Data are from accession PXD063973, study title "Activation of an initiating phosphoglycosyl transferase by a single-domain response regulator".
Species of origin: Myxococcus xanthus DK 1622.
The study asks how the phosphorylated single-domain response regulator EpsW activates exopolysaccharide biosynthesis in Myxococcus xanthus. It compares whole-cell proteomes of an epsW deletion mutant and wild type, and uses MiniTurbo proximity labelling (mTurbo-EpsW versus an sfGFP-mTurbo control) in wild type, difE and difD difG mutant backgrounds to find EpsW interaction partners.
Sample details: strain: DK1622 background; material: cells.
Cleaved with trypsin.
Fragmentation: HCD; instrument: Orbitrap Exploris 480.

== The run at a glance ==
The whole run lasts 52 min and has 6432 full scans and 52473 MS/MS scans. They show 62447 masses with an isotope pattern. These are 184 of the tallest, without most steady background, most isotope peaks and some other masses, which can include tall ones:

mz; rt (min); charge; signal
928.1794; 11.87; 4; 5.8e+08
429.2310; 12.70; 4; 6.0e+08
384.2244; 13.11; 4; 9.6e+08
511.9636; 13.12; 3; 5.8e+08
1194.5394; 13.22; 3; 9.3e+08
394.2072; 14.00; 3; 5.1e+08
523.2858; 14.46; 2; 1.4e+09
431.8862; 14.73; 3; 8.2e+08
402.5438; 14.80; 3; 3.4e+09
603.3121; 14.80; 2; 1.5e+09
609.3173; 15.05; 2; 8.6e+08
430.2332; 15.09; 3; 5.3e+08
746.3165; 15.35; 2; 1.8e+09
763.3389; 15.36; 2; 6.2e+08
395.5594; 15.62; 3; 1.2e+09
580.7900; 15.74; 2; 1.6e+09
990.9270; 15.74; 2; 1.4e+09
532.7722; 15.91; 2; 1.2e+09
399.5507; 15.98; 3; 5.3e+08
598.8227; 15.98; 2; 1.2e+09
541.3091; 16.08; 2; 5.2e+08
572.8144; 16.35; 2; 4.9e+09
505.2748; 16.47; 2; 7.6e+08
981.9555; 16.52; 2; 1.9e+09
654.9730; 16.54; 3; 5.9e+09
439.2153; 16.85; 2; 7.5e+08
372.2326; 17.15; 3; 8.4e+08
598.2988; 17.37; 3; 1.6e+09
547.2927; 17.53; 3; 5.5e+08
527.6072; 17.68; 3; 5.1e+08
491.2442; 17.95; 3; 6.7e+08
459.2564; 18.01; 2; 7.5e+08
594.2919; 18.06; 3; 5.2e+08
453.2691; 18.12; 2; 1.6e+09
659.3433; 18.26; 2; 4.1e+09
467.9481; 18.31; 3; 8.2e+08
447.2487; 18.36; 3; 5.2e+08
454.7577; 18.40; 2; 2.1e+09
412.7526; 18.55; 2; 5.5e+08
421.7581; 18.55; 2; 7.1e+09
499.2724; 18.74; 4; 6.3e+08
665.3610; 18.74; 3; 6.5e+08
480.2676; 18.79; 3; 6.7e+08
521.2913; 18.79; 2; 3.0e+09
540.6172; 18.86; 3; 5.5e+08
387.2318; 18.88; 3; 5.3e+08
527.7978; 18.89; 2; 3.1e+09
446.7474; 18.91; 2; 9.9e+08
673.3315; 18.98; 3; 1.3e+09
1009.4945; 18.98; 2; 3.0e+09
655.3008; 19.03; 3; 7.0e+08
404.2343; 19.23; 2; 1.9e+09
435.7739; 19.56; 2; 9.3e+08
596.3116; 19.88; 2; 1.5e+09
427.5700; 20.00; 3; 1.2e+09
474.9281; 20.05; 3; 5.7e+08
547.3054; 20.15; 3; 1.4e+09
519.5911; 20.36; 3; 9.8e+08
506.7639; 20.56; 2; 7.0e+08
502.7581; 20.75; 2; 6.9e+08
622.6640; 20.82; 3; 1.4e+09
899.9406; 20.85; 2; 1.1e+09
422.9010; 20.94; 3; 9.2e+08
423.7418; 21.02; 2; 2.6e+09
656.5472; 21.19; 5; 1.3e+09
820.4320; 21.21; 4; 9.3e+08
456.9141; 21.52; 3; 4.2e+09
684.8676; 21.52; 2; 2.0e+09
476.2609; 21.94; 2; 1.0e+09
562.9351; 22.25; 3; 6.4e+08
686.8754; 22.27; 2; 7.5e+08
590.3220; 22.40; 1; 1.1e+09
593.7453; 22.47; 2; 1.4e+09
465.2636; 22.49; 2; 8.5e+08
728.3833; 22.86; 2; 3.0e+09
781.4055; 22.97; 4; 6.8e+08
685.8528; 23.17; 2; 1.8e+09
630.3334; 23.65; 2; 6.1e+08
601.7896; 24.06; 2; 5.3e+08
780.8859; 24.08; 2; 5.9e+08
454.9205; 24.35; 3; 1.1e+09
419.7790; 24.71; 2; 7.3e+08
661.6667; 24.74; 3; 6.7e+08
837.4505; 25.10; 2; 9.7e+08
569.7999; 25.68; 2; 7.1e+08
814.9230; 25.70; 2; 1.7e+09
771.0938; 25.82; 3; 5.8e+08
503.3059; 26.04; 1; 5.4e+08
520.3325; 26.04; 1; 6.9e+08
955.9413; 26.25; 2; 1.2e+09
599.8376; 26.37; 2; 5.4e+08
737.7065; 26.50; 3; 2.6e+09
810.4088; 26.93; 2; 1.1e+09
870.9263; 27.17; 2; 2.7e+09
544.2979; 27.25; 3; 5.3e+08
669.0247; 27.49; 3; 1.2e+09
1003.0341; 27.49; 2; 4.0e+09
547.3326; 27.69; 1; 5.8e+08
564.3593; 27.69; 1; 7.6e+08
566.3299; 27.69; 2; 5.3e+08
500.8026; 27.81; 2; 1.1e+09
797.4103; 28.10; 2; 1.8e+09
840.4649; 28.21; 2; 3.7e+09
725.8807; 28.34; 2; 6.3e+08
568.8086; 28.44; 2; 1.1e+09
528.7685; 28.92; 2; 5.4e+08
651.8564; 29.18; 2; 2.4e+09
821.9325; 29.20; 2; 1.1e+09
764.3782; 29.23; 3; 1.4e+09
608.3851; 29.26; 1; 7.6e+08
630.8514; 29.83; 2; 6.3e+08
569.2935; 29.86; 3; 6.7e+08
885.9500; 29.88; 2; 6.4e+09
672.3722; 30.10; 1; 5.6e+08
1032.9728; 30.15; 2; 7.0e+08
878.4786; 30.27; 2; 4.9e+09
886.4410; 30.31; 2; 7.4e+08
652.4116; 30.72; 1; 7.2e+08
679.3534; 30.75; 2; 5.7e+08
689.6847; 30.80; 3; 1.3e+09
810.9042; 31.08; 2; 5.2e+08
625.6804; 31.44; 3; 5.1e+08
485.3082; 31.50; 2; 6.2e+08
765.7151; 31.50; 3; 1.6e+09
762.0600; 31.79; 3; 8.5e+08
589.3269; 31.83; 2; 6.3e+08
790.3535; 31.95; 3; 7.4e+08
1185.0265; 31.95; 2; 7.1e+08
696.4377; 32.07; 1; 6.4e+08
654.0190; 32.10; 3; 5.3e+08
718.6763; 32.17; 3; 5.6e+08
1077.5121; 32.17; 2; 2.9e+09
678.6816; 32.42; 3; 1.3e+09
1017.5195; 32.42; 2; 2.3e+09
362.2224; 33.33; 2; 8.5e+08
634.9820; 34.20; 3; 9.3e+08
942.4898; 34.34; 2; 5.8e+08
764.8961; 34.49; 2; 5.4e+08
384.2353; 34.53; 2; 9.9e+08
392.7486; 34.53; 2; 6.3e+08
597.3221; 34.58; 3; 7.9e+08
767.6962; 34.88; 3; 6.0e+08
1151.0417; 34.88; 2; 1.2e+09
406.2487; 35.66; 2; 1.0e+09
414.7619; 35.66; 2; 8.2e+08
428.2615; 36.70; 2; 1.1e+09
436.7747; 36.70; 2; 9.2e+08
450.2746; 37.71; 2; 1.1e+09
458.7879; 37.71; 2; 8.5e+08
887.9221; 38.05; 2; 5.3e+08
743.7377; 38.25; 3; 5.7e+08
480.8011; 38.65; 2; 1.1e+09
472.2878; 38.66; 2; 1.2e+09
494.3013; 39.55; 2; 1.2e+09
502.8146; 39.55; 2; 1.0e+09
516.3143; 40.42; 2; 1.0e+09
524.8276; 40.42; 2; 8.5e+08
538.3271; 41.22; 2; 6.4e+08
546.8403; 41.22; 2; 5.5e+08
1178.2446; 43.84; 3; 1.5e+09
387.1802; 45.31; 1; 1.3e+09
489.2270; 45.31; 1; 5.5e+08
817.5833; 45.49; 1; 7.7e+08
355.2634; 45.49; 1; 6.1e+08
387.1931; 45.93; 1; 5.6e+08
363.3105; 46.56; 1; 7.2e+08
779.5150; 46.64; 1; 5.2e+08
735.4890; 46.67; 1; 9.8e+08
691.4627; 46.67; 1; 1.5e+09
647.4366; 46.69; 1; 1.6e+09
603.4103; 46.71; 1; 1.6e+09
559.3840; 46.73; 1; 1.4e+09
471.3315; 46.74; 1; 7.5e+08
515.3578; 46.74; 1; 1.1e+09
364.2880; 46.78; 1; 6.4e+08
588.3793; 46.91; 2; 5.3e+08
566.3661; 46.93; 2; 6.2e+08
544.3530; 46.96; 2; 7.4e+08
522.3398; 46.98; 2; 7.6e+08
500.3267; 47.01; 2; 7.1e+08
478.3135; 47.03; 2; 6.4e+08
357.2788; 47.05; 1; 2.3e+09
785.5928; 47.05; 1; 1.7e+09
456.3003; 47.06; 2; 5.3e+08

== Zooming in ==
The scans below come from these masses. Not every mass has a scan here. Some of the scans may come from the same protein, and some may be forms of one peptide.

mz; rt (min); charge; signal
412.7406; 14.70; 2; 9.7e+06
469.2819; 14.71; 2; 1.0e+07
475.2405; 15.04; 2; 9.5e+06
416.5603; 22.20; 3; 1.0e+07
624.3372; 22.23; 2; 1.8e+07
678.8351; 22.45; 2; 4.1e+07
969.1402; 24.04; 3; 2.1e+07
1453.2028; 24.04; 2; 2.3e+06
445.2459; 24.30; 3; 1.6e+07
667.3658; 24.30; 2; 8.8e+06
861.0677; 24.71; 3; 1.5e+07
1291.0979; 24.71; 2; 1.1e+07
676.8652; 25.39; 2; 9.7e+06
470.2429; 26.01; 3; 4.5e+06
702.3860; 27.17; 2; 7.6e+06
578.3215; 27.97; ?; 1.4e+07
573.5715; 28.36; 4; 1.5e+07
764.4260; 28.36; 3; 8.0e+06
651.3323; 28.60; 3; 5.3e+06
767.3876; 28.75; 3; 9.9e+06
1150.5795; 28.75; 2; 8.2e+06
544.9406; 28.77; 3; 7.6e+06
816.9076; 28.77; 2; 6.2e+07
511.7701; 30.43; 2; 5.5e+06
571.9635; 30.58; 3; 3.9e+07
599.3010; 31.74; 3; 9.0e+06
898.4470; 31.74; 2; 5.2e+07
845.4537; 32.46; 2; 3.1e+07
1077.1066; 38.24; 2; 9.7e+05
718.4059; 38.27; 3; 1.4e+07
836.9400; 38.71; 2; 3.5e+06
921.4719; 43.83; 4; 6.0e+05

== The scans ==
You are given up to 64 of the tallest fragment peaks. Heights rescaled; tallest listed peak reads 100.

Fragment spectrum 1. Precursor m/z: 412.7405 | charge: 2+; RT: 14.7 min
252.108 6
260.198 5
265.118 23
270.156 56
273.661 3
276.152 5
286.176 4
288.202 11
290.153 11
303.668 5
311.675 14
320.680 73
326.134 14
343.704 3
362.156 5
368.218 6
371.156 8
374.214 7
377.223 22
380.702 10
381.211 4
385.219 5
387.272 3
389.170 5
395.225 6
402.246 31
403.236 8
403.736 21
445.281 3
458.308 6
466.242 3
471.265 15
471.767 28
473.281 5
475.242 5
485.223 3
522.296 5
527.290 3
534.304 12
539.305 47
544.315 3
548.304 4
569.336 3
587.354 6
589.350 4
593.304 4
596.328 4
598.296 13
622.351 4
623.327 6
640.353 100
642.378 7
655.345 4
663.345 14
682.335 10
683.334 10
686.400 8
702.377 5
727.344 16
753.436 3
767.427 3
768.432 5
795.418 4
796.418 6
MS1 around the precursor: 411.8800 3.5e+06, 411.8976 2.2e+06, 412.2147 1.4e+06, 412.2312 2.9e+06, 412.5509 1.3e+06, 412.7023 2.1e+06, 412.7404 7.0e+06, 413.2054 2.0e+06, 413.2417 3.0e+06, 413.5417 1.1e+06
Explained peaks: y2 +LR at 288.202, y3 +N at 402.246, y4 +H at 539.305, y4 2+ at 270.156, y5 +T at 640.353, y5 2+ at 320.680, y6 +L at 753.436, y6 2+ at 377.223, b3 +ALT at 286.176, y3-NH3 at 385.219, y5-NH3 at 623.327, y5-H2O 2+ at 311.675, y6-H2O 2+ at 368.218, p-H2O 2+ at 403.736, int HN at 252.108, int LTHN at 466.242
Match: ALTHNLR
How sure: confident
Also possible: n/a
From: D-alanine-D-alanine ligase family protein (MXAN_4097, Q1D4Z8)

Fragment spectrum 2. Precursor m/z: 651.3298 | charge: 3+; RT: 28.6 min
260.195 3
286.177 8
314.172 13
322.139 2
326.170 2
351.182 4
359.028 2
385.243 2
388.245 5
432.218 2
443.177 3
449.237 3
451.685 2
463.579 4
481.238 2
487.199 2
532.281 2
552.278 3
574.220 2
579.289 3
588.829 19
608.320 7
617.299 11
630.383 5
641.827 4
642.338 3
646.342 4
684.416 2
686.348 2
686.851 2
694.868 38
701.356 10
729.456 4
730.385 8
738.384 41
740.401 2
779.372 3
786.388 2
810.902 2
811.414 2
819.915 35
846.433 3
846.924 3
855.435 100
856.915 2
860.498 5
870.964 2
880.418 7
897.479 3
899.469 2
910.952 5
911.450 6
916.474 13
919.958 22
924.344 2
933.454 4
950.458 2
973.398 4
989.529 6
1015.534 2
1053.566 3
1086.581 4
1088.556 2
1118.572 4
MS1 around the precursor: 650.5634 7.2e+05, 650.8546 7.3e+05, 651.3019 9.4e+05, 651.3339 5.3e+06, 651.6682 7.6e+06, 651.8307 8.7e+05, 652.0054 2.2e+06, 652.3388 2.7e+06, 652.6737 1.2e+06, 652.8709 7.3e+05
Explained peaks: y3 +GRR at 388.245, y10 2+ at 588.829, y11 2+ +D at 646.342, y12 2+ +P at 694.868, y13 2+ +S at 738.384, y14 2+ +Y at 819.915, y15 2+ +A at 855.435, y16 2+ +E at 919.958, b3 +LEA at 314.172, y7-NH3 at 786.388, y8-NH3 at 933.454, y15-H2O 2+ at 846.433, y15-NH3 2+ at 846.924, y16-H2O 2+ at 910.952, y16-NH3 2+ at 911.450, a3 at 286.177, int AYS at 322.139, int PDL at 326.170
Match: LEAYSPDLIFNTAEGRR
How sure: probable
Also possible: n/a
From: D-alanine-D-alanine ligase family protein (MXAN_4097, Q1D4Z8)
Likely also present: TLAVWLGQEAGR, charge 2, m/z 650.85; its peaks: b4 at 385.243, y4 at 432.218, y6 at 617.299, y7 at 730.385, y9 at 1015.534

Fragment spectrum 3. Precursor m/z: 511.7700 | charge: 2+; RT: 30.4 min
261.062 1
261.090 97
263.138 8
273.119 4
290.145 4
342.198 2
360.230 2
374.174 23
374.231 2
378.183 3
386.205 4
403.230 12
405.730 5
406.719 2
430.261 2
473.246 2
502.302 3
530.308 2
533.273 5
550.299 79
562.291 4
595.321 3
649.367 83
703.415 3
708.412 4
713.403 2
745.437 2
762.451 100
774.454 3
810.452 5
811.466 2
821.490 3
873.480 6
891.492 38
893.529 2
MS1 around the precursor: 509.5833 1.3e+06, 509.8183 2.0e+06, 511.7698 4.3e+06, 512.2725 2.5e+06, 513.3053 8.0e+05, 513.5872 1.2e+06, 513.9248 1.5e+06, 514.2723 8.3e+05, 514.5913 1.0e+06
Explained peaks: y2 +DR at 290.145, y3 +L at 403.230, y4 +F at 550.299, y5 +V at 649.367, y6 +I at 762.451, y7 +E at 891.492, b2 +ME at 261.090, b3 +I at 374.174, b4 +V at 473.246, y2-NH3 at 273.119, y3-NH3 at 386.205, y4-NH3 at 533.273, y7-H2O at 873.480, int IVF at 360.230
Match: MEIVFLDR
How sure: confident
Also possible: n/a
From: D-alanine-D-alanine ligase family protein (MXAN_4097, Q1D4Z8)

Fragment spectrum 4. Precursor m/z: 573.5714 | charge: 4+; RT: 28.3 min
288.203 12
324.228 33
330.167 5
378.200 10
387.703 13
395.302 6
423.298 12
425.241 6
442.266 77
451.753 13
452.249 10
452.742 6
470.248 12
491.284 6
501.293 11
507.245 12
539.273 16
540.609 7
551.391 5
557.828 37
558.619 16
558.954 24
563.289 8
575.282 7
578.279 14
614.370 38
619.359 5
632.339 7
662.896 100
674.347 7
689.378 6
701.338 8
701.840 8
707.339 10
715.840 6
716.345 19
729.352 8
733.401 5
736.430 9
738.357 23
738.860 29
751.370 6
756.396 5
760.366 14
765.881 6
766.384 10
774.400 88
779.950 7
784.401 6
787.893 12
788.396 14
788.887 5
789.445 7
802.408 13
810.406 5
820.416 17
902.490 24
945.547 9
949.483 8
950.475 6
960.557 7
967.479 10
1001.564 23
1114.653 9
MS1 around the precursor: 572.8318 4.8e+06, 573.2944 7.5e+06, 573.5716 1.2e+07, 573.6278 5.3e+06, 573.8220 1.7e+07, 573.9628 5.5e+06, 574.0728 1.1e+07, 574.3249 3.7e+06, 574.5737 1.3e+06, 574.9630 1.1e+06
Explained peaks: y4 at 378.200, y5 +E at 507.245, y6 +A at 578.279, y8 +PV at 774.400, y8 2+ at 387.703, y9 +K at 902.490, y9 2+ at 451.753, y10 +V at 1001.564, y10 2+ at 501.293, y11 +I at 1114.653, y11 2+ at 557.828, y12 2+ +L at 614.370, y13 2+ +P at 662.896, y13 3+ at 442.266, y14 2+ +F at 736.430, y14 3+ at 491.284, y15 2+ +S at 779.950, b5 at 632.339, b6 +T at 733.401, b7 +S at 820.416, b8 +F at 967.479, y7-H2O 2+ at 330.167, y8-H2O at 756.396, b7-H2O at 802.408, b8-H2O at 949.483, b8-NH3 at 950.475, int PLI at 324.228, int PLIV at 423.298, int PLIVK at 551.391
Match: LNKEFTSFPLIVKPVAEGSSK
How sure: confident
Also possible: n/a
From: D-alanine-D-alanine ligase family protein (MXAN_4097, Q1D4Z8)

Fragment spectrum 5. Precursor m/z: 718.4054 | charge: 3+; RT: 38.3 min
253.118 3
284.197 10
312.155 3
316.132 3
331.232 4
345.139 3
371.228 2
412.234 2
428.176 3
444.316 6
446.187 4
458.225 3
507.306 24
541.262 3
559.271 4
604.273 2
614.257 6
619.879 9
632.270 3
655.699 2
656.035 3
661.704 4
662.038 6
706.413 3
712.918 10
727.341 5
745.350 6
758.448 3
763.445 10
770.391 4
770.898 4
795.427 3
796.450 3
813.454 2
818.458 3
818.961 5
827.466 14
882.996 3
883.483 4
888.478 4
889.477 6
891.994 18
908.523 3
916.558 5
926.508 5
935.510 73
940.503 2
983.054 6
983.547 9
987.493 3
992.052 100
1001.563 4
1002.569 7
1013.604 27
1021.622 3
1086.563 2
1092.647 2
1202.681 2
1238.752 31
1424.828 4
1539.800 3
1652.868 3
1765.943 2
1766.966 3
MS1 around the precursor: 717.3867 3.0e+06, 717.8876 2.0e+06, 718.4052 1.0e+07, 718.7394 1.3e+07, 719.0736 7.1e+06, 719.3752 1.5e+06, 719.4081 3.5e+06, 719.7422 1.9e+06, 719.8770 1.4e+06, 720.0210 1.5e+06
Explained peaks: y3 +IAK at 331.232, y4 +L at 444.316, y6 +FD at 706.413, y8 +PI at 916.558, y9 +P at 1013.604, y9 2+ at 507.306, y11 +PK at 1238.752, y11 2+ at 619.879, y12 +W at 1424.828, y12 2+ at 712.918, y13 2+ +T at 763.445, y14 2+ +Q at 827.466, y15 2+ +E at 891.994, y16 2+ +S at 935.510, y17 2+ +L at 992.052, y17 3+ at 661.704, b3 +AVL at 284.197, b4 +S at 371.228, y14-NH3 2+ at 818.961, y15-NH3 at 1765.943, y15-H2O 2+ at 882.996, y15-NH3 2+ at 883.483, y16-H2O 2+ at 926.508, y17-H2O 2+ at 983.054, y17-NH3 2+ at 983.547, int SEQ at 345.139, int WPK at 412.234, int SEQT at 446.187, int LSEQ at 458.225, y17 3+ 13C at 662.038
Match: AVLSEQTWPKPPIFDLIAK
How sure: confident
Also possible: n/a
From: Phosphoribosylformylglycinamidine cyclo-ligase (purM, Q1D8V5)

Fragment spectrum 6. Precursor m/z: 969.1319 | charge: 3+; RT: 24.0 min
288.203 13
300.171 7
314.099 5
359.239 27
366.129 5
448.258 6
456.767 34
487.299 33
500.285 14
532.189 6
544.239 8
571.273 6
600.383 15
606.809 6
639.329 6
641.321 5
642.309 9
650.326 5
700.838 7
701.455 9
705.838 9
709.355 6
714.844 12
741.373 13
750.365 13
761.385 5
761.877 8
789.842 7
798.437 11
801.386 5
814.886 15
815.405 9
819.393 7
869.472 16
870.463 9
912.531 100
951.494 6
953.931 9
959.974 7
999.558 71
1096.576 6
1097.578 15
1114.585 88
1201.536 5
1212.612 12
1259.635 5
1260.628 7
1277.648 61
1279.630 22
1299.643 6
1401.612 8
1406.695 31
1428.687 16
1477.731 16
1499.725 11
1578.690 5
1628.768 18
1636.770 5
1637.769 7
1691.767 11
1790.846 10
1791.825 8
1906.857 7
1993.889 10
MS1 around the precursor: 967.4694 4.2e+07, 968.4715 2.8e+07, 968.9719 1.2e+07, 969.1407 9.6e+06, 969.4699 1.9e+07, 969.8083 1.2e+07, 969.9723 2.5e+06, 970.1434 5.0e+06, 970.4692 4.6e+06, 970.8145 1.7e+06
Explained peaks: y2 +IR at 288.203, y3 +A at 359.239, y4 +Q at 487.299, y5 +L at 600.383, y8 +PNT at 912.531, y8 2+ at 456.767, y9 +S at 999.558, y9 2+ at 500.285, y10 +D at 1114.585, y11 +Y at 1277.648, y11 2+ at 639.329, y12 +E at 1406.695, y13 +A at 1477.731, b8 at 798.437, b9 +A at 869.472, b11 +VE at 1097.578, b12 +D at 1212.612, b12 2+ at 606.809, b13 +S at 1299.643, b13 2+ at 650.326, b14 +E at 1428.687, b14 2+ at 714.844, b15 +A at 1499.725, b15 2+ at 750.365, b16 +E at 1628.768, b16 2+ at 814.886, b17 +Y at 1791.825, b18 +D at 1906.857, b18 2+ at 953.931, b19 +S at 1993.889, y8-NH3 2+ at 448.258, y10-H2O at 1096.576, y11-H2O at 1259.635, y11-NH3 at 1260.628, b13-H2O 2+ at 641.321, b14-H2O 2+ at 705.838, int YDS at 366.129, int PTATAE at 571.273
Match: VKPTATAEAVEDSEAEYDSPNTLQAIR
How sure: probable
Also possible: n/a
From: D-alanine-D-alanine ligase family protein (MXAN_4097, Q1D4Z8)

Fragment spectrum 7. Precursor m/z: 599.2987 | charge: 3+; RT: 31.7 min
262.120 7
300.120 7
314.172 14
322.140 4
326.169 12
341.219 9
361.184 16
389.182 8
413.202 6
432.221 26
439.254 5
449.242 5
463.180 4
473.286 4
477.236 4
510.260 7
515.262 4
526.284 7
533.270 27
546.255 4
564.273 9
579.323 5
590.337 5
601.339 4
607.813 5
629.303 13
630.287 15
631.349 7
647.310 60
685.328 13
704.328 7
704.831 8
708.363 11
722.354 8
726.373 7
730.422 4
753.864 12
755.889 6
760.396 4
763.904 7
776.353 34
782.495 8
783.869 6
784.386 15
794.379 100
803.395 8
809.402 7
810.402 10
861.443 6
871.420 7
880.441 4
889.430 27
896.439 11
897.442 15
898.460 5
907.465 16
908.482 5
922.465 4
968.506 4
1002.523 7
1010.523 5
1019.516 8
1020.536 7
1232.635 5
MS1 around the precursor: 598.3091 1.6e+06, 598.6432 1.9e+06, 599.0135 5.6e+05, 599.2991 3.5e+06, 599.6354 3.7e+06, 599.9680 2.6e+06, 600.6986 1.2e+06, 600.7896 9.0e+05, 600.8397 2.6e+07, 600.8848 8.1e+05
Explained peaks: y3 +EGR at 361.184, y4 +A at 432.221, y5 +T at 533.270, y6 +N at 647.310, y7 +F at 794.379, y8 +I at 907.465, y9 +L at 1020.536, y11 +PD at 1232.635, b3 +LEA at 314.172, b4 +Y at 477.236, b5 +S at 564.273, b7 +PD at 776.353, b8 +L at 889.430, b9 +I at 1002.523, y5-H2O at 515.262, y6-H2O at 629.303, y6-NH3 at 630.287, y7-NH3 2+ at 389.182, y11-H2O 2+ at 607.813, b5-H2O at 546.255, b8-H2O at 871.420, a4 at 449.242, a8 at 861.443, int FN at 262.120, int SPD at 300.120, int AYS at 322.140, int PDL at 326.169, int SPDL at 413.202, int PDLI at 439.254, int YSPD at 463.180
Match: LEAYSPDLIFNTAEGR
How sure: confident
Also possible: n/a
From: D-alanine-D-alanine ligase family protein (MXAN_4097, Q1D4Z8)

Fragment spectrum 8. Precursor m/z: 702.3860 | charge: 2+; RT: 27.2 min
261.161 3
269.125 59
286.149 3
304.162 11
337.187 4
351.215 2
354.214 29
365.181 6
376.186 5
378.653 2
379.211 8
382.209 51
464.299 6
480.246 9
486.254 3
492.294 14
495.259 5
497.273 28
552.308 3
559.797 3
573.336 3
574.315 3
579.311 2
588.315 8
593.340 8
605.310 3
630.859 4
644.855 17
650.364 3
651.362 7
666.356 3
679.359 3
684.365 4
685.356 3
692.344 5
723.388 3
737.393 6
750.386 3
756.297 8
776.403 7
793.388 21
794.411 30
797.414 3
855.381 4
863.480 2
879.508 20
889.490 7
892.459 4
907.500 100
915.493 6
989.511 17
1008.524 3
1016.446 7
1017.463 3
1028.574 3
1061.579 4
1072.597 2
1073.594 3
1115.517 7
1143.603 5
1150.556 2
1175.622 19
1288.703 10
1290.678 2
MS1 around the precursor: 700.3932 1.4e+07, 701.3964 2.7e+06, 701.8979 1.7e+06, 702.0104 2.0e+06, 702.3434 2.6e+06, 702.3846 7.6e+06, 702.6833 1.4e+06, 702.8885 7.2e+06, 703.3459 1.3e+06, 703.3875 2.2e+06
Explained peaks: y5 at 497.273, b4 at 379.211, b5 +I at 492.294, b6 +T at 593.340, b7 +G at 650.364, b8 +S at 737.393, b9 +G at 794.411, b10 +I at 907.500, b12 +PG at 1061.579, b13 +N at 1175.622, b13 2+ at 588.315, b14 +L at 1288.703, b14 2+ at 644.855, y4-H2O at 382.209, y5-NH3 at 480.246, y11-NH3 at 1008.524, b9-H2O at 776.403, b10-H2O at 889.490, b13-H2O 2+ at 579.311, a4 at 351.215, a5 at 464.299, a10 at 879.508, int PGN at 269.125
Match: GLAHITGSGIPGNLP
How sure: confident
Also possible: n/a
From: Phosphoribosylformylglycinamidine cyclo-ligase (purM, Q1D8V5)

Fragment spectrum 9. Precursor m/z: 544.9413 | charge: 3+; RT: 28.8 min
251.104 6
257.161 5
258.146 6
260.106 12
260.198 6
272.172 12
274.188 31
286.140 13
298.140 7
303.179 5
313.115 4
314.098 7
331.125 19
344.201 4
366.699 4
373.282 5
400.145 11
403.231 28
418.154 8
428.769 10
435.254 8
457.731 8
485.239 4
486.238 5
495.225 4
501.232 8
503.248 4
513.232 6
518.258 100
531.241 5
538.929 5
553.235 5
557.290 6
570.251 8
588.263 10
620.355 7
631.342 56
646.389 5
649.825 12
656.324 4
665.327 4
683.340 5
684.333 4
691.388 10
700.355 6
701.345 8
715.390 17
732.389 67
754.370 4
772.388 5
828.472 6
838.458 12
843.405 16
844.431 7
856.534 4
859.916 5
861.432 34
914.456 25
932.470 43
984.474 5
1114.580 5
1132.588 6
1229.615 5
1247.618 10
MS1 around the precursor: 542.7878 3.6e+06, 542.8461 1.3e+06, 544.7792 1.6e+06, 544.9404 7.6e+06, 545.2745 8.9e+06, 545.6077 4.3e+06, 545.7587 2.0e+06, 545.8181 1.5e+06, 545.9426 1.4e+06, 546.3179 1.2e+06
Explained peaks: y2 +VR at 274.188, y3 +E at 403.231, y4 +D at 518.258, y5 +L at 631.342, y6 +T at 732.389, y6 2+ at 366.699, y7 +E at 861.432, y8 +A at 932.470, y10 +SI at 1132.588, y11 +D at 1247.618, b3 +GIS at 258.146, b5 +QD at 501.232, b6 +S at 588.263, b7 +I at 701.345, b8 +A at 772.388, y2-NH3 at 257.161, y8-H2O at 914.456, y8-H2O 2+ at 457.731, y10-H2O at 1114.580, b6-H2O at 570.251, b7-H2O at 683.340, b8-H2O at 754.370, int SQD-H2O at 313.115, int SQD at 331.125, int SQDS at 418.154
Match: GISQDSIAETLDEVR
How sure: confident
Also possible: n/a
From: D-alanine-D-alanine ligase family protein (MXAN_4097, Q1D4Z8)

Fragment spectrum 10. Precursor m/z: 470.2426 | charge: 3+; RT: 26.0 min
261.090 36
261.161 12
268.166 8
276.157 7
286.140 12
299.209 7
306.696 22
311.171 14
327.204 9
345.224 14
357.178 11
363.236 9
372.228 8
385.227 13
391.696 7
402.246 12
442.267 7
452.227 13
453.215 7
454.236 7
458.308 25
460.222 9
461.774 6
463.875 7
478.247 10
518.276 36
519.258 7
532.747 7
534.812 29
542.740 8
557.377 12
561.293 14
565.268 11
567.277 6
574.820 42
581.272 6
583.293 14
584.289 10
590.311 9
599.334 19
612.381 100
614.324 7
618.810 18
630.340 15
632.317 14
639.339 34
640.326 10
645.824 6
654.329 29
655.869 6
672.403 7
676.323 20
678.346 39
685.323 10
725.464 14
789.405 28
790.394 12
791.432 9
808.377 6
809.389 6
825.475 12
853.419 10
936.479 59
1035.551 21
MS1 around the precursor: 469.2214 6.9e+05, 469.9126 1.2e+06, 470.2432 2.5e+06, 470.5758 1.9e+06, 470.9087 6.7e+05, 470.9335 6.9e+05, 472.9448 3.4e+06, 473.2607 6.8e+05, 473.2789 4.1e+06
Relative to scan 3, the neutral mass is about 386.18 Da heavier. Shared peaks include scan 3's b2. Moved by the same mass: scan 3's y2 to 676.323 (y5 here), y3 to 789.405 (y6 here), y4 to 936.479 (y7 here), y5 to 1035.551 (y8 here).
Explained peaks: y2 +EK at 276.157, y4 +RE at 561.293, y5 +D at 676.323, y6 +L at 789.405, y7 +F at 936.479, y8 +V at 1035.551, y8 2+ at 518.276, y9 2+ +I at 574.820, y10 2+ +E at 639.339, b2 +ME at 261.090, b9 2+ at 567.277, y7-NH3 2+ at 460.222, y10-H2O 2+ at 630.340
Match: MEIVFLDREEK
How sure: confident
Also possible: n/a
From: D-alanine-D-alanine ligase family protein (MXAN_4097, Q1D4Z8)

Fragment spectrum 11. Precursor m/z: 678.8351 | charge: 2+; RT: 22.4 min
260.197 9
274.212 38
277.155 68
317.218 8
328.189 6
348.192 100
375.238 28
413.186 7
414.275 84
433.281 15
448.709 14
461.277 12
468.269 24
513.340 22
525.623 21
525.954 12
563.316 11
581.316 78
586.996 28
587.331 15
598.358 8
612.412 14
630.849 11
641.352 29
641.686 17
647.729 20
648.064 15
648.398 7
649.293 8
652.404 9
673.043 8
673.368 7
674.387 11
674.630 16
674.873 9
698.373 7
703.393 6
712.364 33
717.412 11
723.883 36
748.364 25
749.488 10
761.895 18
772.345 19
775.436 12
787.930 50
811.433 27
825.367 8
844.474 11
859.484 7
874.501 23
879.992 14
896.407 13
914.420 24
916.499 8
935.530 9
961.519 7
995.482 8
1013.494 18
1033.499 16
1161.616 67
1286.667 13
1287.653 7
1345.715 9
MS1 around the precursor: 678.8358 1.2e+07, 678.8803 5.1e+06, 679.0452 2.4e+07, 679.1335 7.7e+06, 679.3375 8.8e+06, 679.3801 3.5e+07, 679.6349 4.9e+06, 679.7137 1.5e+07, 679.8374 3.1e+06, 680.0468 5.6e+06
Explained peaks: b10 at 914.420, b11 +V at 1013.494, b9-H2O at 825.367, b10-H2O at 896.407, b11-H2O at 995.482
Match: VEAGQGEATAVIDP
How sure: possible
Also possible: n/a
From: Phosphoribosylformylglycinamidine cyclo-ligase (purM, Q1D8V5), if the peptide is right
Likely also present: LYAIKGEVPEGEHVVPLGK, charge 3, m/z 679.05; its peaks: b2 at 277.155, y3 at 317.218, b3 at 348.192, b4 at 461.277, y5 at 513.340, y6 at 612.412, b7 at 775.436, b8 at 874.501, y9 at 935.530, b12 at 1286.667

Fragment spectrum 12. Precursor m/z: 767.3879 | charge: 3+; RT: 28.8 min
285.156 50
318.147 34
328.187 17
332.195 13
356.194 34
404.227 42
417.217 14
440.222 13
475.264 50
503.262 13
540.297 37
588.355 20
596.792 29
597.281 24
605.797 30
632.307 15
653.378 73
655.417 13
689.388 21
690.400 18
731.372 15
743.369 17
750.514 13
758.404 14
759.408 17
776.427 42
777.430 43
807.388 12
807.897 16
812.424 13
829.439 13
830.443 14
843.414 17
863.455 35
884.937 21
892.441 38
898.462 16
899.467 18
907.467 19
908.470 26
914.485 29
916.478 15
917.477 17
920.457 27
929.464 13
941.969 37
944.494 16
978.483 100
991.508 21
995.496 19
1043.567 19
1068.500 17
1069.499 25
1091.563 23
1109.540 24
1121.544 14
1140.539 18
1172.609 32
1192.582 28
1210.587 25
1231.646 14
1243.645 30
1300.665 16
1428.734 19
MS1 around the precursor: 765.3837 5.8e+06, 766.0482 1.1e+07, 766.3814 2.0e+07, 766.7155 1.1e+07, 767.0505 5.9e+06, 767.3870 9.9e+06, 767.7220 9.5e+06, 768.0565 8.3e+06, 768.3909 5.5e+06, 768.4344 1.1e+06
Explained peaks: y18 2+ at 899.467, b3 +GVQ at 285.156, b4 +A at 356.194, b5 +F at 503.262, b6 +E at 632.307, b7 +V at 731.372, b9 +GR at 944.494, b10 +V at 1043.567, b11 +E at 1172.609, b12 +A at 1243.645, b13 +G at 1300.665, b14 +Q at 1428.734, b15 2+ +G at 743.369, b16 2+ +E at 807.897, b17 2+ +A at 843.414, b19 2+ +TA at 929.464, b18-H2O 2+ at 884.937, b19-H2O 2+ at 920.457, int VID at 328.187
Match: GVQAFEVGRVEAGQGEATAVIDP
How sure: confident
Also possible: n/a
From: Phosphoribosylformylglycinamidine cyclo-ligase (purM, Q1D8V5)
Likely also present: KIQDTTAASLEAC[+57.0215]MSTIAGTAR, charge 3, m/z 766.05; its peaks: y4 at 404.227, y5 at 475.264, b7 at 758.404, y8 at 776.427, b8 at 829.439, y9 at 907.467, b9 at 916.478

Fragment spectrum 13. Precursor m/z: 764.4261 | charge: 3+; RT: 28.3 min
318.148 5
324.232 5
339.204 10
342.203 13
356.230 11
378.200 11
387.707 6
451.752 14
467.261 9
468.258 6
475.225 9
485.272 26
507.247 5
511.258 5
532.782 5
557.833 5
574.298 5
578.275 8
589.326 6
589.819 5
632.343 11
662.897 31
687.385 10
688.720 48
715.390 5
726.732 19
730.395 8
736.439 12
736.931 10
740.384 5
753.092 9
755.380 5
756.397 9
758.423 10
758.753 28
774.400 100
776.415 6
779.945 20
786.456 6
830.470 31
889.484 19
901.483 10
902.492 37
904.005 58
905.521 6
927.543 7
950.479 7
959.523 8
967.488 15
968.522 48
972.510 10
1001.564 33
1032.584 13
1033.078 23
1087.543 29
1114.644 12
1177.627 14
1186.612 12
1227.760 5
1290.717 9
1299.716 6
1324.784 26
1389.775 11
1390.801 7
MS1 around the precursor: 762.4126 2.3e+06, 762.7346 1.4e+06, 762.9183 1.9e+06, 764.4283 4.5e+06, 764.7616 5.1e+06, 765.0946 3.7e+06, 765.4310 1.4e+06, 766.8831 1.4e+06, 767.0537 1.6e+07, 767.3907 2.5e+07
Same neutral mass as scan 4, at another charge and at about the same time. The peaks in common include that scan's y9, y9 2+, y10, y11, y11 2+, y13 2+, y14 2+ and y15 2+.
Explained peaks: y4 at 378.200, y5 +E at 507.247, y6 +A at 578.275, y8 +PV at 774.400, y8 2+ at 387.707, y9 +K at 902.492, y9 2+ at 451.752, y10 +V at 1001.564, y11 +I at 1114.644, y11 2+ at 557.833, y13 +PL at 1324.784, y13 2+ at 662.897, y14 2+ +F at 736.439, y15 2+ +S at 779.945, y16 2+ +T at 830.470, y17 2+ +F at 904.005, y18 2+ +E at 968.522, y19 2+ +K at 1032.584, y19 3+ at 688.720, y20 3+ +N at 726.732, b3 +LNK at 356.230, b4 +E at 485.272, b5 +F at 632.343, b8 +TSF at 967.488, b9 2+ +P at 532.782, b10 +L at 1177.627, b10 2+ at 589.326, b11 +I at 1290.717, b12 +V at 1389.775, y8-H2O at 756.397, y18-H2O 2+ at 959.523, b3-NH3 at 339.204, b4-H2O at 467.261, b6-H2O at 715.390, b8-NH3 at 950.479, p-H2O 3+ at 758.423, p-NH3 3+ at 758.753, y19 2+ 13C at 1033.078
Match: LNKEFTSFPLIVKPVAEGSSK
How sure: confident
Also possible: n/a
From: D-alanine-D-alanine ligase family protein (MXAN_4097, Q1D4Z8)

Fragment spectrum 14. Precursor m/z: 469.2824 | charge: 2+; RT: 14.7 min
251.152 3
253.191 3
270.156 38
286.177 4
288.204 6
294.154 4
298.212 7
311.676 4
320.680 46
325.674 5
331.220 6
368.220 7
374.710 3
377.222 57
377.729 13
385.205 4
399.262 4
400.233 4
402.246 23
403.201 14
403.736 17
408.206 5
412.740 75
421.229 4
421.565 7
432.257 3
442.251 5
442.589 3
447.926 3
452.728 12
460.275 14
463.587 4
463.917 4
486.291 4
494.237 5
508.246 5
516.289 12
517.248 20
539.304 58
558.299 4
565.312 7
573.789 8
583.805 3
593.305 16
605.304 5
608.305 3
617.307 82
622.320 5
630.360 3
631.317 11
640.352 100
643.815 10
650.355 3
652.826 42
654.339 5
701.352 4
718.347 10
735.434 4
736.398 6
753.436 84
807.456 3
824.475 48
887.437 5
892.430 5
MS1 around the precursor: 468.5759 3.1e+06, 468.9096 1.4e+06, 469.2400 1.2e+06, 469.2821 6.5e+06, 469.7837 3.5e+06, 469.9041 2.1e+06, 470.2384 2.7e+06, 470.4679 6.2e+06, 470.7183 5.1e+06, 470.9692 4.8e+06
Relative to scan 1, the neutral mass is about 113.08 Da heavier. The two peak together, so the shorter may have broken off the longer in the ion source. Recurring here: that scan's y2, y3, y4, y4 2+, y5, y5 2+, y6 and y6 2+. Moved by the same mass: scan 1's b3 to 399.262 (b4 here).
Explained peaks: y2 +LR at 288.204, y3 +N at 402.246, y4 +H at 539.304, y4 2+ at 270.156, y5 +T at 640.352, y5 2+ at 320.680, y6 +L at 753.436, y6 2+ at 377.222, y7 +A at 824.475, y7 2+ at 412.740, b3 +IAL at 298.212, b4 +T at 399.262, y5-H2O 2+ at 311.676, y6-H2O 2+ at 368.220, y7-H2O 2+ at 403.736, p-H2O 2+ at 460.275, int ALT at 286.177
Match: IALTHNLR
How sure: confident
Also possible: n/a
From: D-alanine-D-alanine ligase family protein (MXAN_4097, Q1D4Z8)
Likely also present: GELHGVPSDINNR, charge 3, m/z 469.90; its peaks: b5 at 494.237, y4 at 516.289, b6 at 593.305, y5 at 631.317, y6 at 718.347

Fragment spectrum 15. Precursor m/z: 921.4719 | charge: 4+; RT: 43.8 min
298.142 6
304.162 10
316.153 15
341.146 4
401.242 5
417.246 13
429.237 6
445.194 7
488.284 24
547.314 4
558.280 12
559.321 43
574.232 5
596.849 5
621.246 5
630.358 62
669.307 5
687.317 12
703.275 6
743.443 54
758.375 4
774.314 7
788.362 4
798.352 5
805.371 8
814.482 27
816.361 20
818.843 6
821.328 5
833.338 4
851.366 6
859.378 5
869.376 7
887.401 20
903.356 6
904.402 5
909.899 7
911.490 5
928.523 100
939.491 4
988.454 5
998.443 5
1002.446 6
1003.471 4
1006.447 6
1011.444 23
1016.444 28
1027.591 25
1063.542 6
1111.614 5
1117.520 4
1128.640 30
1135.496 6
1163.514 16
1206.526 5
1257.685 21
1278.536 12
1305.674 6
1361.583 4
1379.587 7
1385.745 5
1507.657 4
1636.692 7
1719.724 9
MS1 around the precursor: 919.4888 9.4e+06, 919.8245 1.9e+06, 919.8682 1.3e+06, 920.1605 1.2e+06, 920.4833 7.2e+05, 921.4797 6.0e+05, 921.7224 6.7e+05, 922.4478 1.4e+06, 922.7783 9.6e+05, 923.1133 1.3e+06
Explained peaks: y2 +ER at 304.162, y3 +I at 417.246, y4 +A at 488.284, y5 +A at 559.321, y6 +A at 630.358, y7 +L at 743.443, y8 +A at 814.482, y9 +N at 928.523, y10 +V at 1027.591, y11 +T at 1128.640, y12 +E at 1257.685, y13 +Q at 1385.745, y9-NH3 at 911.490, y11-NH3 at 1111.614, int LSD-H2O at 298.142, int LSD at 316.153, int LSDL at 429.237, int SDLE at 445.194
Match: IALTHNLRLSDLEEEAEFDTQETVNALAAAIER
How sure: probable
Also possible: n/a
From: D-alanine-D-alanine ligase family protein (MXAN_4097, Q1D4Z8)

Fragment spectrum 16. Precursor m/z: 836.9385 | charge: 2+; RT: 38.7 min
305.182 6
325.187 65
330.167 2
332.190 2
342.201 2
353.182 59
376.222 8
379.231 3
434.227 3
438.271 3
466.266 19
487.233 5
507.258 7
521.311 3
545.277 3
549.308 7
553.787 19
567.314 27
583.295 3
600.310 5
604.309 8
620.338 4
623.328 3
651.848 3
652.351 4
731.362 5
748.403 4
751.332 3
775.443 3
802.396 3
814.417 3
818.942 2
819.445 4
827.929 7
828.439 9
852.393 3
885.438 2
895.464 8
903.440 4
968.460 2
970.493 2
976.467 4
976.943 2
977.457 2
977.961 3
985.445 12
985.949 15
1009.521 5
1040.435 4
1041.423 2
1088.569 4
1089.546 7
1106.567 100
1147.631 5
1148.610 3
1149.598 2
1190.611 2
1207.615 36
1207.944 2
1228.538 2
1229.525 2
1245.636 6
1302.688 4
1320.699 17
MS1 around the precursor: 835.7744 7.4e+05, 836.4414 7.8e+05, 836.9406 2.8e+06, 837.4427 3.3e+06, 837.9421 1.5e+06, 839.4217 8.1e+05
Explained peaks: y3 +TGK at 305.182, y4 +A at 376.222, y5 +M at 507.258, y6 +L at 620.338, y7 +Q at 748.403, y8 +F at 895.464, y9 +N at 1009.521, y10 +P at 1106.567, y10 2+ at 553.787, y11 +T at 1207.615, y11 2+ at 604.309, y12 +L at 1320.699, b4 at 353.182, b5 +L at 466.266, b6 +T at 567.314, y10-NH3 at 1089.546, y10-NH3 2+ at 545.277, y12-H2O at 1302.688, y12-H2O 2+ at 651.848, b6-H2O at 549.308, b11-H2O at 1148.610, b11-NH3 at 1149.598, a4 at 325.187, a5 at 438.271, p-H2O 2+ at 827.929, int PNFQ at 487.233, int PNFQL at 600.310, y12-H2O 2+ 13C at 652.351
Match: [-17.0265]-QAGILTPNFQLMATGK
How sure: confident
Also possible: n/a
From: D-alanine-D-alanine ligase family protein (MXAN_4097, Q1D4Z8)

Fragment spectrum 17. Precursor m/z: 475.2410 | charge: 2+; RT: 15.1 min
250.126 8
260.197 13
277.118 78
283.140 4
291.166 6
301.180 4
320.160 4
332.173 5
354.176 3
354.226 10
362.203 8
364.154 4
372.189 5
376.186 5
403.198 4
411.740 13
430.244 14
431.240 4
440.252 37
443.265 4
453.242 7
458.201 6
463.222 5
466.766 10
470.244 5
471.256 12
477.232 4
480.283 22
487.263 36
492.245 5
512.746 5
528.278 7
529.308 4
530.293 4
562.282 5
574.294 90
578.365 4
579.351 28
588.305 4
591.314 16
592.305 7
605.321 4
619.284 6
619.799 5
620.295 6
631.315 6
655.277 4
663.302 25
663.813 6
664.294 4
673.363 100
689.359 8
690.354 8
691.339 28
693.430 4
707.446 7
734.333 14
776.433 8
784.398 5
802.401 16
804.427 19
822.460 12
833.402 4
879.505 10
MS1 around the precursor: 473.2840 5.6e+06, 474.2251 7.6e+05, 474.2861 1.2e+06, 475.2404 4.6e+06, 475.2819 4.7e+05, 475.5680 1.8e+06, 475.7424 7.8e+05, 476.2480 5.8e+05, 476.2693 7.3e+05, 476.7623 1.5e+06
Explained peaks: y4 at 430.244, y5 +G at 487.263, y6 +S at 574.294, y7 +V at 673.363, y8 +E at 802.401, b2 +FE at 277.118, b3 +V at 376.186, b4 +S at 463.222, y8-H2O at 784.398
Match: FEVSGPASR
How sure: confident
Also possible: n/a
From: D-alanine-D-alanine ligase family protein (MXAN_4097, Q1D4Z8)

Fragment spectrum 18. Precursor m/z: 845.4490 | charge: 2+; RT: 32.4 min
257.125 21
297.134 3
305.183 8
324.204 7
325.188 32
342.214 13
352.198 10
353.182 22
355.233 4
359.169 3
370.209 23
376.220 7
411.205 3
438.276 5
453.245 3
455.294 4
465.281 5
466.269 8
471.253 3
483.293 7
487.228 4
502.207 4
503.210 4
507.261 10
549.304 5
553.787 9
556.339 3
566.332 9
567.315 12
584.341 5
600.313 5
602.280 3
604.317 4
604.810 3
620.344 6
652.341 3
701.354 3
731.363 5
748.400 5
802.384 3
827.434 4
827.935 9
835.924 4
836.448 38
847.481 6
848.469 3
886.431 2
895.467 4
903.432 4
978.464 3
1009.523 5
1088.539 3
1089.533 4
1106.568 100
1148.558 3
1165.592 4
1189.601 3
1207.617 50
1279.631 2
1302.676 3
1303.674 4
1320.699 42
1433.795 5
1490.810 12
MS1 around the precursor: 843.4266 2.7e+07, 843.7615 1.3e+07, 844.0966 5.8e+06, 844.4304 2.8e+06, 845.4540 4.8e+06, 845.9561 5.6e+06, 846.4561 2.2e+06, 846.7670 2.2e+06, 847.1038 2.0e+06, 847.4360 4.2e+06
Against scan 16, this peptide measures about 17.02 Da heavier. Shared peaks include that scan's y7, y8, y9, y10, y10 2+, y11, y11 2+ and y12. Shifted by that mass: scan 16's b4 to 370.209, b5 to 483.293, b6 to 584.341.
Explained peaks: y3 +TGK at 305.183, y4 +A at 376.220, y5 +M at 507.261, y6 +L at 620.344, y7 +Q at 748.400, y8 +F at 895.467, y9 +N at 1009.523, y10 +P at 1106.568, y10 2+ at 553.787, y11 +T at 1207.617, y11 2+ at 604.317, y12 +L at 1320.699, y13 +I at 1433.795, y14 +G at 1490.810, b3 +QAG at 257.125, b4 +I at 370.209, b5 +L at 483.293, b6 +T at 584.341, y10-NH3 at 1089.533, y11-H2O at 1189.601, y12-NH3 at 1303.674, y12-NH3 2+ at 652.341, b4-H2O at 352.198, b4-NH3 at 353.182, b5-H2O at 465.281, b5-NH3 at 466.269, b6-H2O at 566.332, b6-NH3 at 567.315, a4 at 342.214, p-H2O 2+ at 836.448, int AGIL at 355.233, int PNFQ at 487.228, int PNFQL at 600.313
Match: QAGILTPNFQLMATGK
How sure: probable
Also possible: n/a
From: D-alanine-D-alanine ligase family protein (MXAN_4097, Q1D4Z8)

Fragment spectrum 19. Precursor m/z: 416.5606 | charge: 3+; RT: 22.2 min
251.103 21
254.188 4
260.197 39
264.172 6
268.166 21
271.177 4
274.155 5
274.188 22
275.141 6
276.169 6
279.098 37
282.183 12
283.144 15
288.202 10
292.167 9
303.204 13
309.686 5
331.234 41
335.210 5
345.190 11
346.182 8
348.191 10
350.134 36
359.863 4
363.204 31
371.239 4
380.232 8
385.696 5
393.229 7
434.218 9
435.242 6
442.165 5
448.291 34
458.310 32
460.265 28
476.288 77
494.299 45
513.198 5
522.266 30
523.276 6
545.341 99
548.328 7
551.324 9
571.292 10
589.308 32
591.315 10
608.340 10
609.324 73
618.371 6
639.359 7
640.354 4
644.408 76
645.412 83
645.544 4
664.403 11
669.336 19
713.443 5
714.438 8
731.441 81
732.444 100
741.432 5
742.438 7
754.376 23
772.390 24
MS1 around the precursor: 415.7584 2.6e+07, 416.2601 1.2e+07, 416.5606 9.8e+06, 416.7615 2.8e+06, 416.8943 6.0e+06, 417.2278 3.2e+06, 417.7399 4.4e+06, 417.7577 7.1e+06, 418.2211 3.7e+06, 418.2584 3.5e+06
Explained peaks: y2 +LK at 260.197, y3 +A at 331.234, y4 +Y at 494.299, y5 +D at 609.324, y6 +Y at 772.390, b2 +KY at 292.167, b3 +A at 363.204, b4 +I at 476.288, b6 +YD at 754.376, y5-H2O at 591.315, b2-H2O at 274.155, b2-NH3 at 275.141, b3-H2O at 345.190, a2 at 264.172, a3 at 335.210, a4 at 448.291, int YAI at 348.191, int DYA at 350.134, int YDY at 442.165, int YDYA at 513.198
Match: KYAIYDYALK
How sure: confident
Also possible: n/a
From: D-alanine-D-alanine ligase family protein (MXAN_4097, Q1D4Z8)
Likely also present: VSVSGLIR, charge 2, m/z 415.76; its peaks: y2 at 288.202, y4 at 458.310, y5 at 545.341, y6 at 644.408, y7 at 731.441

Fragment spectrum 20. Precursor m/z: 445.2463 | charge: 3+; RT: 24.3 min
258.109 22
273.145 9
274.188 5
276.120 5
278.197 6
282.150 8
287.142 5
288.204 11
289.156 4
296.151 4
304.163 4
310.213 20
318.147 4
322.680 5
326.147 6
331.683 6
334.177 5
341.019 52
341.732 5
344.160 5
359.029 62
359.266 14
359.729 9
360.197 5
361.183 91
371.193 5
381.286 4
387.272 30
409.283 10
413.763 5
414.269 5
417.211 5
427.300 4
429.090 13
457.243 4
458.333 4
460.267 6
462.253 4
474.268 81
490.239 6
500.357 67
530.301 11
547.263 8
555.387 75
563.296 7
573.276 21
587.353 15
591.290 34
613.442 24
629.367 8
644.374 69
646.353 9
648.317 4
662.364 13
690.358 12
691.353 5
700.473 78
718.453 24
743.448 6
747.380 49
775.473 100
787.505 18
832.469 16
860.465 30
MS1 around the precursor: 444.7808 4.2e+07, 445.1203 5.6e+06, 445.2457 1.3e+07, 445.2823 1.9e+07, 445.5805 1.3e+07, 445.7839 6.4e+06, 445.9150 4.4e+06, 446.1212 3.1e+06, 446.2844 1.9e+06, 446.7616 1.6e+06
Explained peaks: y2 +ER at 304.163, y3 +G at 361.183, y4 +L at 474.268, y5 +L at 587.353, y6 +G at 644.374, y7 +V at 743.448, b4 at 490.239, b5 +T at 591.290, b5 2+ at 296.151, b6 +V at 690.358, b7 +G at 747.380, b8 +L at 860.465, y3-NH3 at 344.160, y4-NH3 at 457.243, b3-NH3 at 326.147, b5-H2O at 573.276, b5-H2O 2+ at 287.142, a5 at 563.296, a6 at 662.364, a8 at 832.469
Match: GREFTVGLLGER
How sure: confident
Also possible: n/a
From: D-alanine-D-alanine ligase family protein (MXAN_4097, Q1D4Z8)
Likely also present: TSSILVLR, charge 2, m/z 444.78; its peaks: b3 at 276.120, y2 at 288.204, y3 at 387.272, y4 at 500.357, y5 at 613.442, y6 at 700.473, y7 at 787.505

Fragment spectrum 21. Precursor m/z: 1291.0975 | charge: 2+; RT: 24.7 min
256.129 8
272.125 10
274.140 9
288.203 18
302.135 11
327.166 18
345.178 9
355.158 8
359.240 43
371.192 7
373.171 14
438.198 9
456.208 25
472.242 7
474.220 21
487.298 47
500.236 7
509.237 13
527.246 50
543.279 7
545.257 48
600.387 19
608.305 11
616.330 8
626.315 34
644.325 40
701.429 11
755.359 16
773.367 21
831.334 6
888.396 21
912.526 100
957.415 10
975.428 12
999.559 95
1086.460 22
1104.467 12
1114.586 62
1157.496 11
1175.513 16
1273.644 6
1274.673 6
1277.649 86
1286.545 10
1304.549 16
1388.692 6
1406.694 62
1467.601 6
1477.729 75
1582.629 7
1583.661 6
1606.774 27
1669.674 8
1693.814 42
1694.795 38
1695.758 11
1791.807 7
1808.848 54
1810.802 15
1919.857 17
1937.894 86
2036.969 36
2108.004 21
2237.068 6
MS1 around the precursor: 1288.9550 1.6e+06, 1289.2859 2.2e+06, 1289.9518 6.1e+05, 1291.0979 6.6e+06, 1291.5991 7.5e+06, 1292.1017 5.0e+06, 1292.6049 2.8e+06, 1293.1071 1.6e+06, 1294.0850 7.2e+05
Compared with scan 6, the neutral mass is about 324.19 Da lighter. The peaks in common include scan 6's y4, y5, y8, y9, y10, y11, y12 and y13. Moved by the same mass: that scan's b11 to 773.367 (b8 here), b13 to 975.428 (b10 here), b15 to 1175.513 (b12 here), b16 to 1304.549 (b13 here), b17 to 1467.601 (b14 here).
Explained peaks: y2 +IR at 288.203, y3 +A at 359.240, y4 +Q at 487.298, y5 +L at 600.387, y6 +T at 701.429, y8 +PN at 912.526, y9 +S at 999.559, y10 +D at 1114.586, y11 +Y at 1277.649, y12 +E at 1406.694, y13 +A at 1477.729, y14 +E at 1606.774, y15 +S at 1693.814, b3 +TAT at 274.140, b4 +A at 345.178, b5 +E at 474.220, b6 +A at 545.257, b7 +V at 644.325, b8 +E at 773.367, b9 +D at 888.396, b10 +S at 975.428, b11 +E at 1104.467, b12 +A at 1175.513, b13 +E at 1304.549, b14 +Y at 1467.601, b15 +D at 1582.629, b16 +S at 1669.674, y12-H2O at 1388.692, y16-NH3 at 1791.807, y17-H2O at 1919.857, b3-H2O at 256.129, b4-H2O at 327.166, b5-H2O at 456.208, b6-H2O at 527.246, b7-H2O at 626.315, b8-H2O at 755.359, b10-H2O at 957.415, b11-H2O at 1086.460, b12-H2O at 1157.496, b13-H2O at 1286.545, a7 at 616.330, int AEA at 272.125, int TAE at 302.135, int AEAV at 371.192, int ATAE at 373.171
Match: TATAEAVEDSEAEYDSPNTLQAIR
How sure: confident
Also possible: n/a
From: D-alanine-D-alanine ligase family protein (MXAN_4097, Q1D4Z8)

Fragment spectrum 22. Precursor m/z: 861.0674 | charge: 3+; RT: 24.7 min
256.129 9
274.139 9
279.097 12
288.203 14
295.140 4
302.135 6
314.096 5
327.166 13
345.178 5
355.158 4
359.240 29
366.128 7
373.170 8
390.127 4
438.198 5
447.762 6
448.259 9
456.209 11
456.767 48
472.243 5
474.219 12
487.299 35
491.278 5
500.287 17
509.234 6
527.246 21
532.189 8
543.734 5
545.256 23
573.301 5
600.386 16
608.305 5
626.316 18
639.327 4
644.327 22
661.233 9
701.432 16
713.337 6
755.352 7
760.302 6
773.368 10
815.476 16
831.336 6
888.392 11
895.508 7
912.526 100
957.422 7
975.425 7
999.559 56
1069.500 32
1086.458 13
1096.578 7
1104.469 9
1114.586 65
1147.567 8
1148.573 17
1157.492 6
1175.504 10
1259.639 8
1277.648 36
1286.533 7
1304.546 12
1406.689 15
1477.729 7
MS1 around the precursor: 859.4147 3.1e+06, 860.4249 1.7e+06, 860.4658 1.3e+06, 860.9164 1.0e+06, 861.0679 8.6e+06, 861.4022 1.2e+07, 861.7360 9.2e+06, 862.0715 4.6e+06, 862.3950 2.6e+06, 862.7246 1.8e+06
The same neutral mass as scan 21, in a different charge state and at about the same time. Shared peaks include that scan's y5, y6, y8, y9, y10, y11, y12 and y13.
Explained peaks: y2 +IR at 288.203, y3 +A at 359.240, y4 +Q at 487.299, y5 +L at 600.386, y6 +T at 701.432, y7 +N at 815.476, y8 +P at 912.526, y8 2+ at 456.767, y9 +S at 999.559, y9 2+ at 500.287, y10 +D at 1114.586, y11 +Y at 1277.648, y11 2+ at 639.327, y12 +E at 1406.689, y13 +A at 1477.729, b3 +TAT at 274.139, b4 +A at 345.178, b5 +E at 474.219, b6 +A at 545.256, b7 +V at 644.327, b8 +E at 773.368, b9 +D at 888.392, b10 +S at 975.425, b11 +E at 1104.469, b12 +A at 1175.504, b13 +E at 1304.546, y8-NH3 at 895.508, y8-H2O 2+ at 447.762, y9-H2O 2+ at 491.278, y10-H2O at 1096.578, y11-H2O at 1259.639, b3-H2O at 256.129, b4-H2O at 327.166, b5-H2O at 456.209, b6-H2O at 527.246, b7-H2O at 626.316, b8-H2O at 755.352, b10-H2O at 957.422, b11-H2O at 1086.458, b12-H2O at 1157.492, b13-H2O at 1286.533, int YD at 279.097, int TAE at 302.135, int YDS at 366.128, int ATAE at 373.170
Match: TATAEAVEDSEAEYDSPNTLQAIR
How sure: confident
Also possible: n/a
From: D-alanine-D-alanine ligase family protein (MXAN_4097, Q1D4Z8)

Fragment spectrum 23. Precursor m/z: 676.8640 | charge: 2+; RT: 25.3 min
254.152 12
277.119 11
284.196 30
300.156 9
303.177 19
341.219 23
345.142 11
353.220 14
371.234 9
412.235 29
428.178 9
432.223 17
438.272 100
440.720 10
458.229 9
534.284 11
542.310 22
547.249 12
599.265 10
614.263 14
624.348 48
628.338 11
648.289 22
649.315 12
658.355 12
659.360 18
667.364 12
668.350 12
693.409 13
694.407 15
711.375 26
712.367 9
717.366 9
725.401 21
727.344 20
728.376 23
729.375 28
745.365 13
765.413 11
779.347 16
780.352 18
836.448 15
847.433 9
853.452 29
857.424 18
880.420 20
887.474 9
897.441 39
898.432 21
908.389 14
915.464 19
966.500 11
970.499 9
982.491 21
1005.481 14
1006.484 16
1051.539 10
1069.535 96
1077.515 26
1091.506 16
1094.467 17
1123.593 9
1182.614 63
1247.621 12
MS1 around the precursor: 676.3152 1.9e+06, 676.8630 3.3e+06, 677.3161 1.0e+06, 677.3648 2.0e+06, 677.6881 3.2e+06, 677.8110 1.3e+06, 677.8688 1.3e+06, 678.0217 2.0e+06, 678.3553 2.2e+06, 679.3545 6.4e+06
Relative to scan 5, the neutral mass is about 800.48 Da lighter. Recurring here: that scan's b3 and b4. Shifted by that mass: scan 5's y11 to 438.272 (y4 here), y12 to 624.348 (y5 here).
Explained peaks: y3 +KPP at 341.219, y4 +P at 438.272, y5 +W at 624.348, y6 +T at 725.401, y7 +Q at 853.452, y8 +E at 982.491, y9 +S at 1069.535, y10 +L at 1182.614, b3 +AVL at 284.196, b4 +S at 371.234, b6 +EQ at 628.338, b7 +T at 729.375, b8 +W at 915.464, y9-H2O at 1051.539, b4-H2O at 353.220, b7-H2O at 711.375, b8-H2O at 897.441, b8-NH3 at 898.432, b10-NH3 at 1123.593, p-NH3 2+ at 668.350, int SEQ at 345.142, int WPK at 412.235
Match: AVLSEQTWPKPP
How sure: confident
Also possible: n/a
From: Phosphoribosylformylglycinamidine cyclo-ligase (purM, Q1D8V5)

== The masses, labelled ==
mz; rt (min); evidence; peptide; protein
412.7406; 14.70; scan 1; ALTHNLR; D-alanine-D-alanine ligase family protein (Q1D4Z8)
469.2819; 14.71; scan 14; IALTHNLR; D-alanine-D-alanine ligase family protein (Q1D4Z8)
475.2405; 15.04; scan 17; FEVSGPASR; D-alanine-D-alanine ligase family protein (Q1D4Z8)
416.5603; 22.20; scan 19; KYAIYDYALK; D-alanine-D-alanine ligase family protein (Q1D4Z8)
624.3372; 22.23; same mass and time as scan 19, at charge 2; KYAIYDYALK; D-alanine-D-alanine ligase family protein (Q1D4Z8)
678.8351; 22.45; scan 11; VEAGQGEATAVIDP (uncertain); purM, if the peptide is right
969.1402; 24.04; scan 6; VKPTATAEAVEDSEAEYDSPNTLQAIR; D-alanine-D-alanine ligase family protein (Q1D4Z8)
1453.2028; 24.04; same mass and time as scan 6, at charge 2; VKPTATAEAVEDSEAEYDSPNTLQAIR; D-alanine-D-alanine ligase family protein (Q1D4Z8)
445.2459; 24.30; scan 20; GREFTVGLLGER; D-alanine-D-alanine ligase family protein (Q1D4Z8)
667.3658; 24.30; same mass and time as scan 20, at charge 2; GREFTVGLLGER; D-alanine-D-alanine ligase family protein (Q1D4Z8)
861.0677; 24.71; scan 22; TATAEAVEDSEAEYDSPNTLQAIR; D-alanine-D-alanine ligase family protein (Q1D4Z8)
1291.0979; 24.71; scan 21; TATAEAVEDSEAEYDSPNTLQAIR; D-alanine-D-alanine ligase family protein (Q1D4Z8)
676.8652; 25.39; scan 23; AVLSEQTWPKPP; purM
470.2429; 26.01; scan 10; MEIVFLDREEK; D-alanine-D-alanine ligase family protein (Q1D4Z8)
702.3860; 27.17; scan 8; GLAHITGSGIPGNLP; purM
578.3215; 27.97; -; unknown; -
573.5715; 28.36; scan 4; LNKEFTSFPLIVKPVAEGSSK; D-alanine-D-alanine ligase family protein (Q1D4Z8)
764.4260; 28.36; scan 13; LNKEFTSFPLIVKPVAEGSSK; D-alanine-D-alanine ligase family protein (Q1D4Z8)
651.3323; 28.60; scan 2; LEAYSPDLIFNTAEGRR; D-alanine-D-alanine ligase family protein (Q1D4Z8)
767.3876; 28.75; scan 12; GVQAFEVGRVEAGQGEATAVIDP; purM
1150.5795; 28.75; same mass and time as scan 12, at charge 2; GVQAFEVGRVEAGQGEATAVIDP; purM
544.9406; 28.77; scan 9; GISQDSIAETLDEVR; D-alanine-D-alanine ligase family protein (Q1D4Z8)
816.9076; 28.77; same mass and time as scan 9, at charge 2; GISQDSIAETLDEVR; D-alanine-D-alanine ligase family protein (Q1D4Z8)
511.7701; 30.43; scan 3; MEIVFLDR; D-alanine-D-alanine ligase family protein (Q1D4Z8)
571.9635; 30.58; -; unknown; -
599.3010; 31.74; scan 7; LEAYSPDLIFNTAEGR; D-alanine-D-alanine ligase family protein (Q1D4Z8)
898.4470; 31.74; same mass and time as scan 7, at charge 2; LEAYSPDLIFNTAEGR; D-alanine-D-alanine ligase family protein (Q1D4Z8)
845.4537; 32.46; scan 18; QAGILTPNFQLMATGK; D-alanine-D-alanine ligase family protein (Q1D4Z8)
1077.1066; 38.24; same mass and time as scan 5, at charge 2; AVLSEQTWPKPPIFDLIAK; purM
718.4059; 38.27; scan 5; AVLSEQTWPKPPIFDLIAK; purM
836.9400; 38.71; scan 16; [-17.0265]-QAGILTPNFQLMATGK; D-alanine-D-alanine ligase family protein (Q1D4Z8)
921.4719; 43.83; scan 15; IALTHNLRLSDLEEEAEFDTQETVNALAAAIER; D-alanine-D-alanine ligase family protein (Q1D4Z8)

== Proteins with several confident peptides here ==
- Scans 1, 2, 3, 4, 6, 7, 9, 10, 13, 14, 15, 16, 17, 18, 19, 20, 21 and 22: 15 peptides of D-alanine-D-alanine ligase family protein (MXAN_4097, Q1D4Z8). These scans cover residues 3-35, 43-51, 56-72, 152-166, 223-232, 357-383, 464-479, 482-502, 539-550 and 558-568 of its 729 residues.
- Scans 5, 8, 12 and 23: 4 peptides of Phosphoribosylformylglycinamidine cyclo-ligase (purM, Q1D8V5). These scans cover residues 243-257, 266-284 and 323-345 of its 345 residues. Scan 11 may belong here too.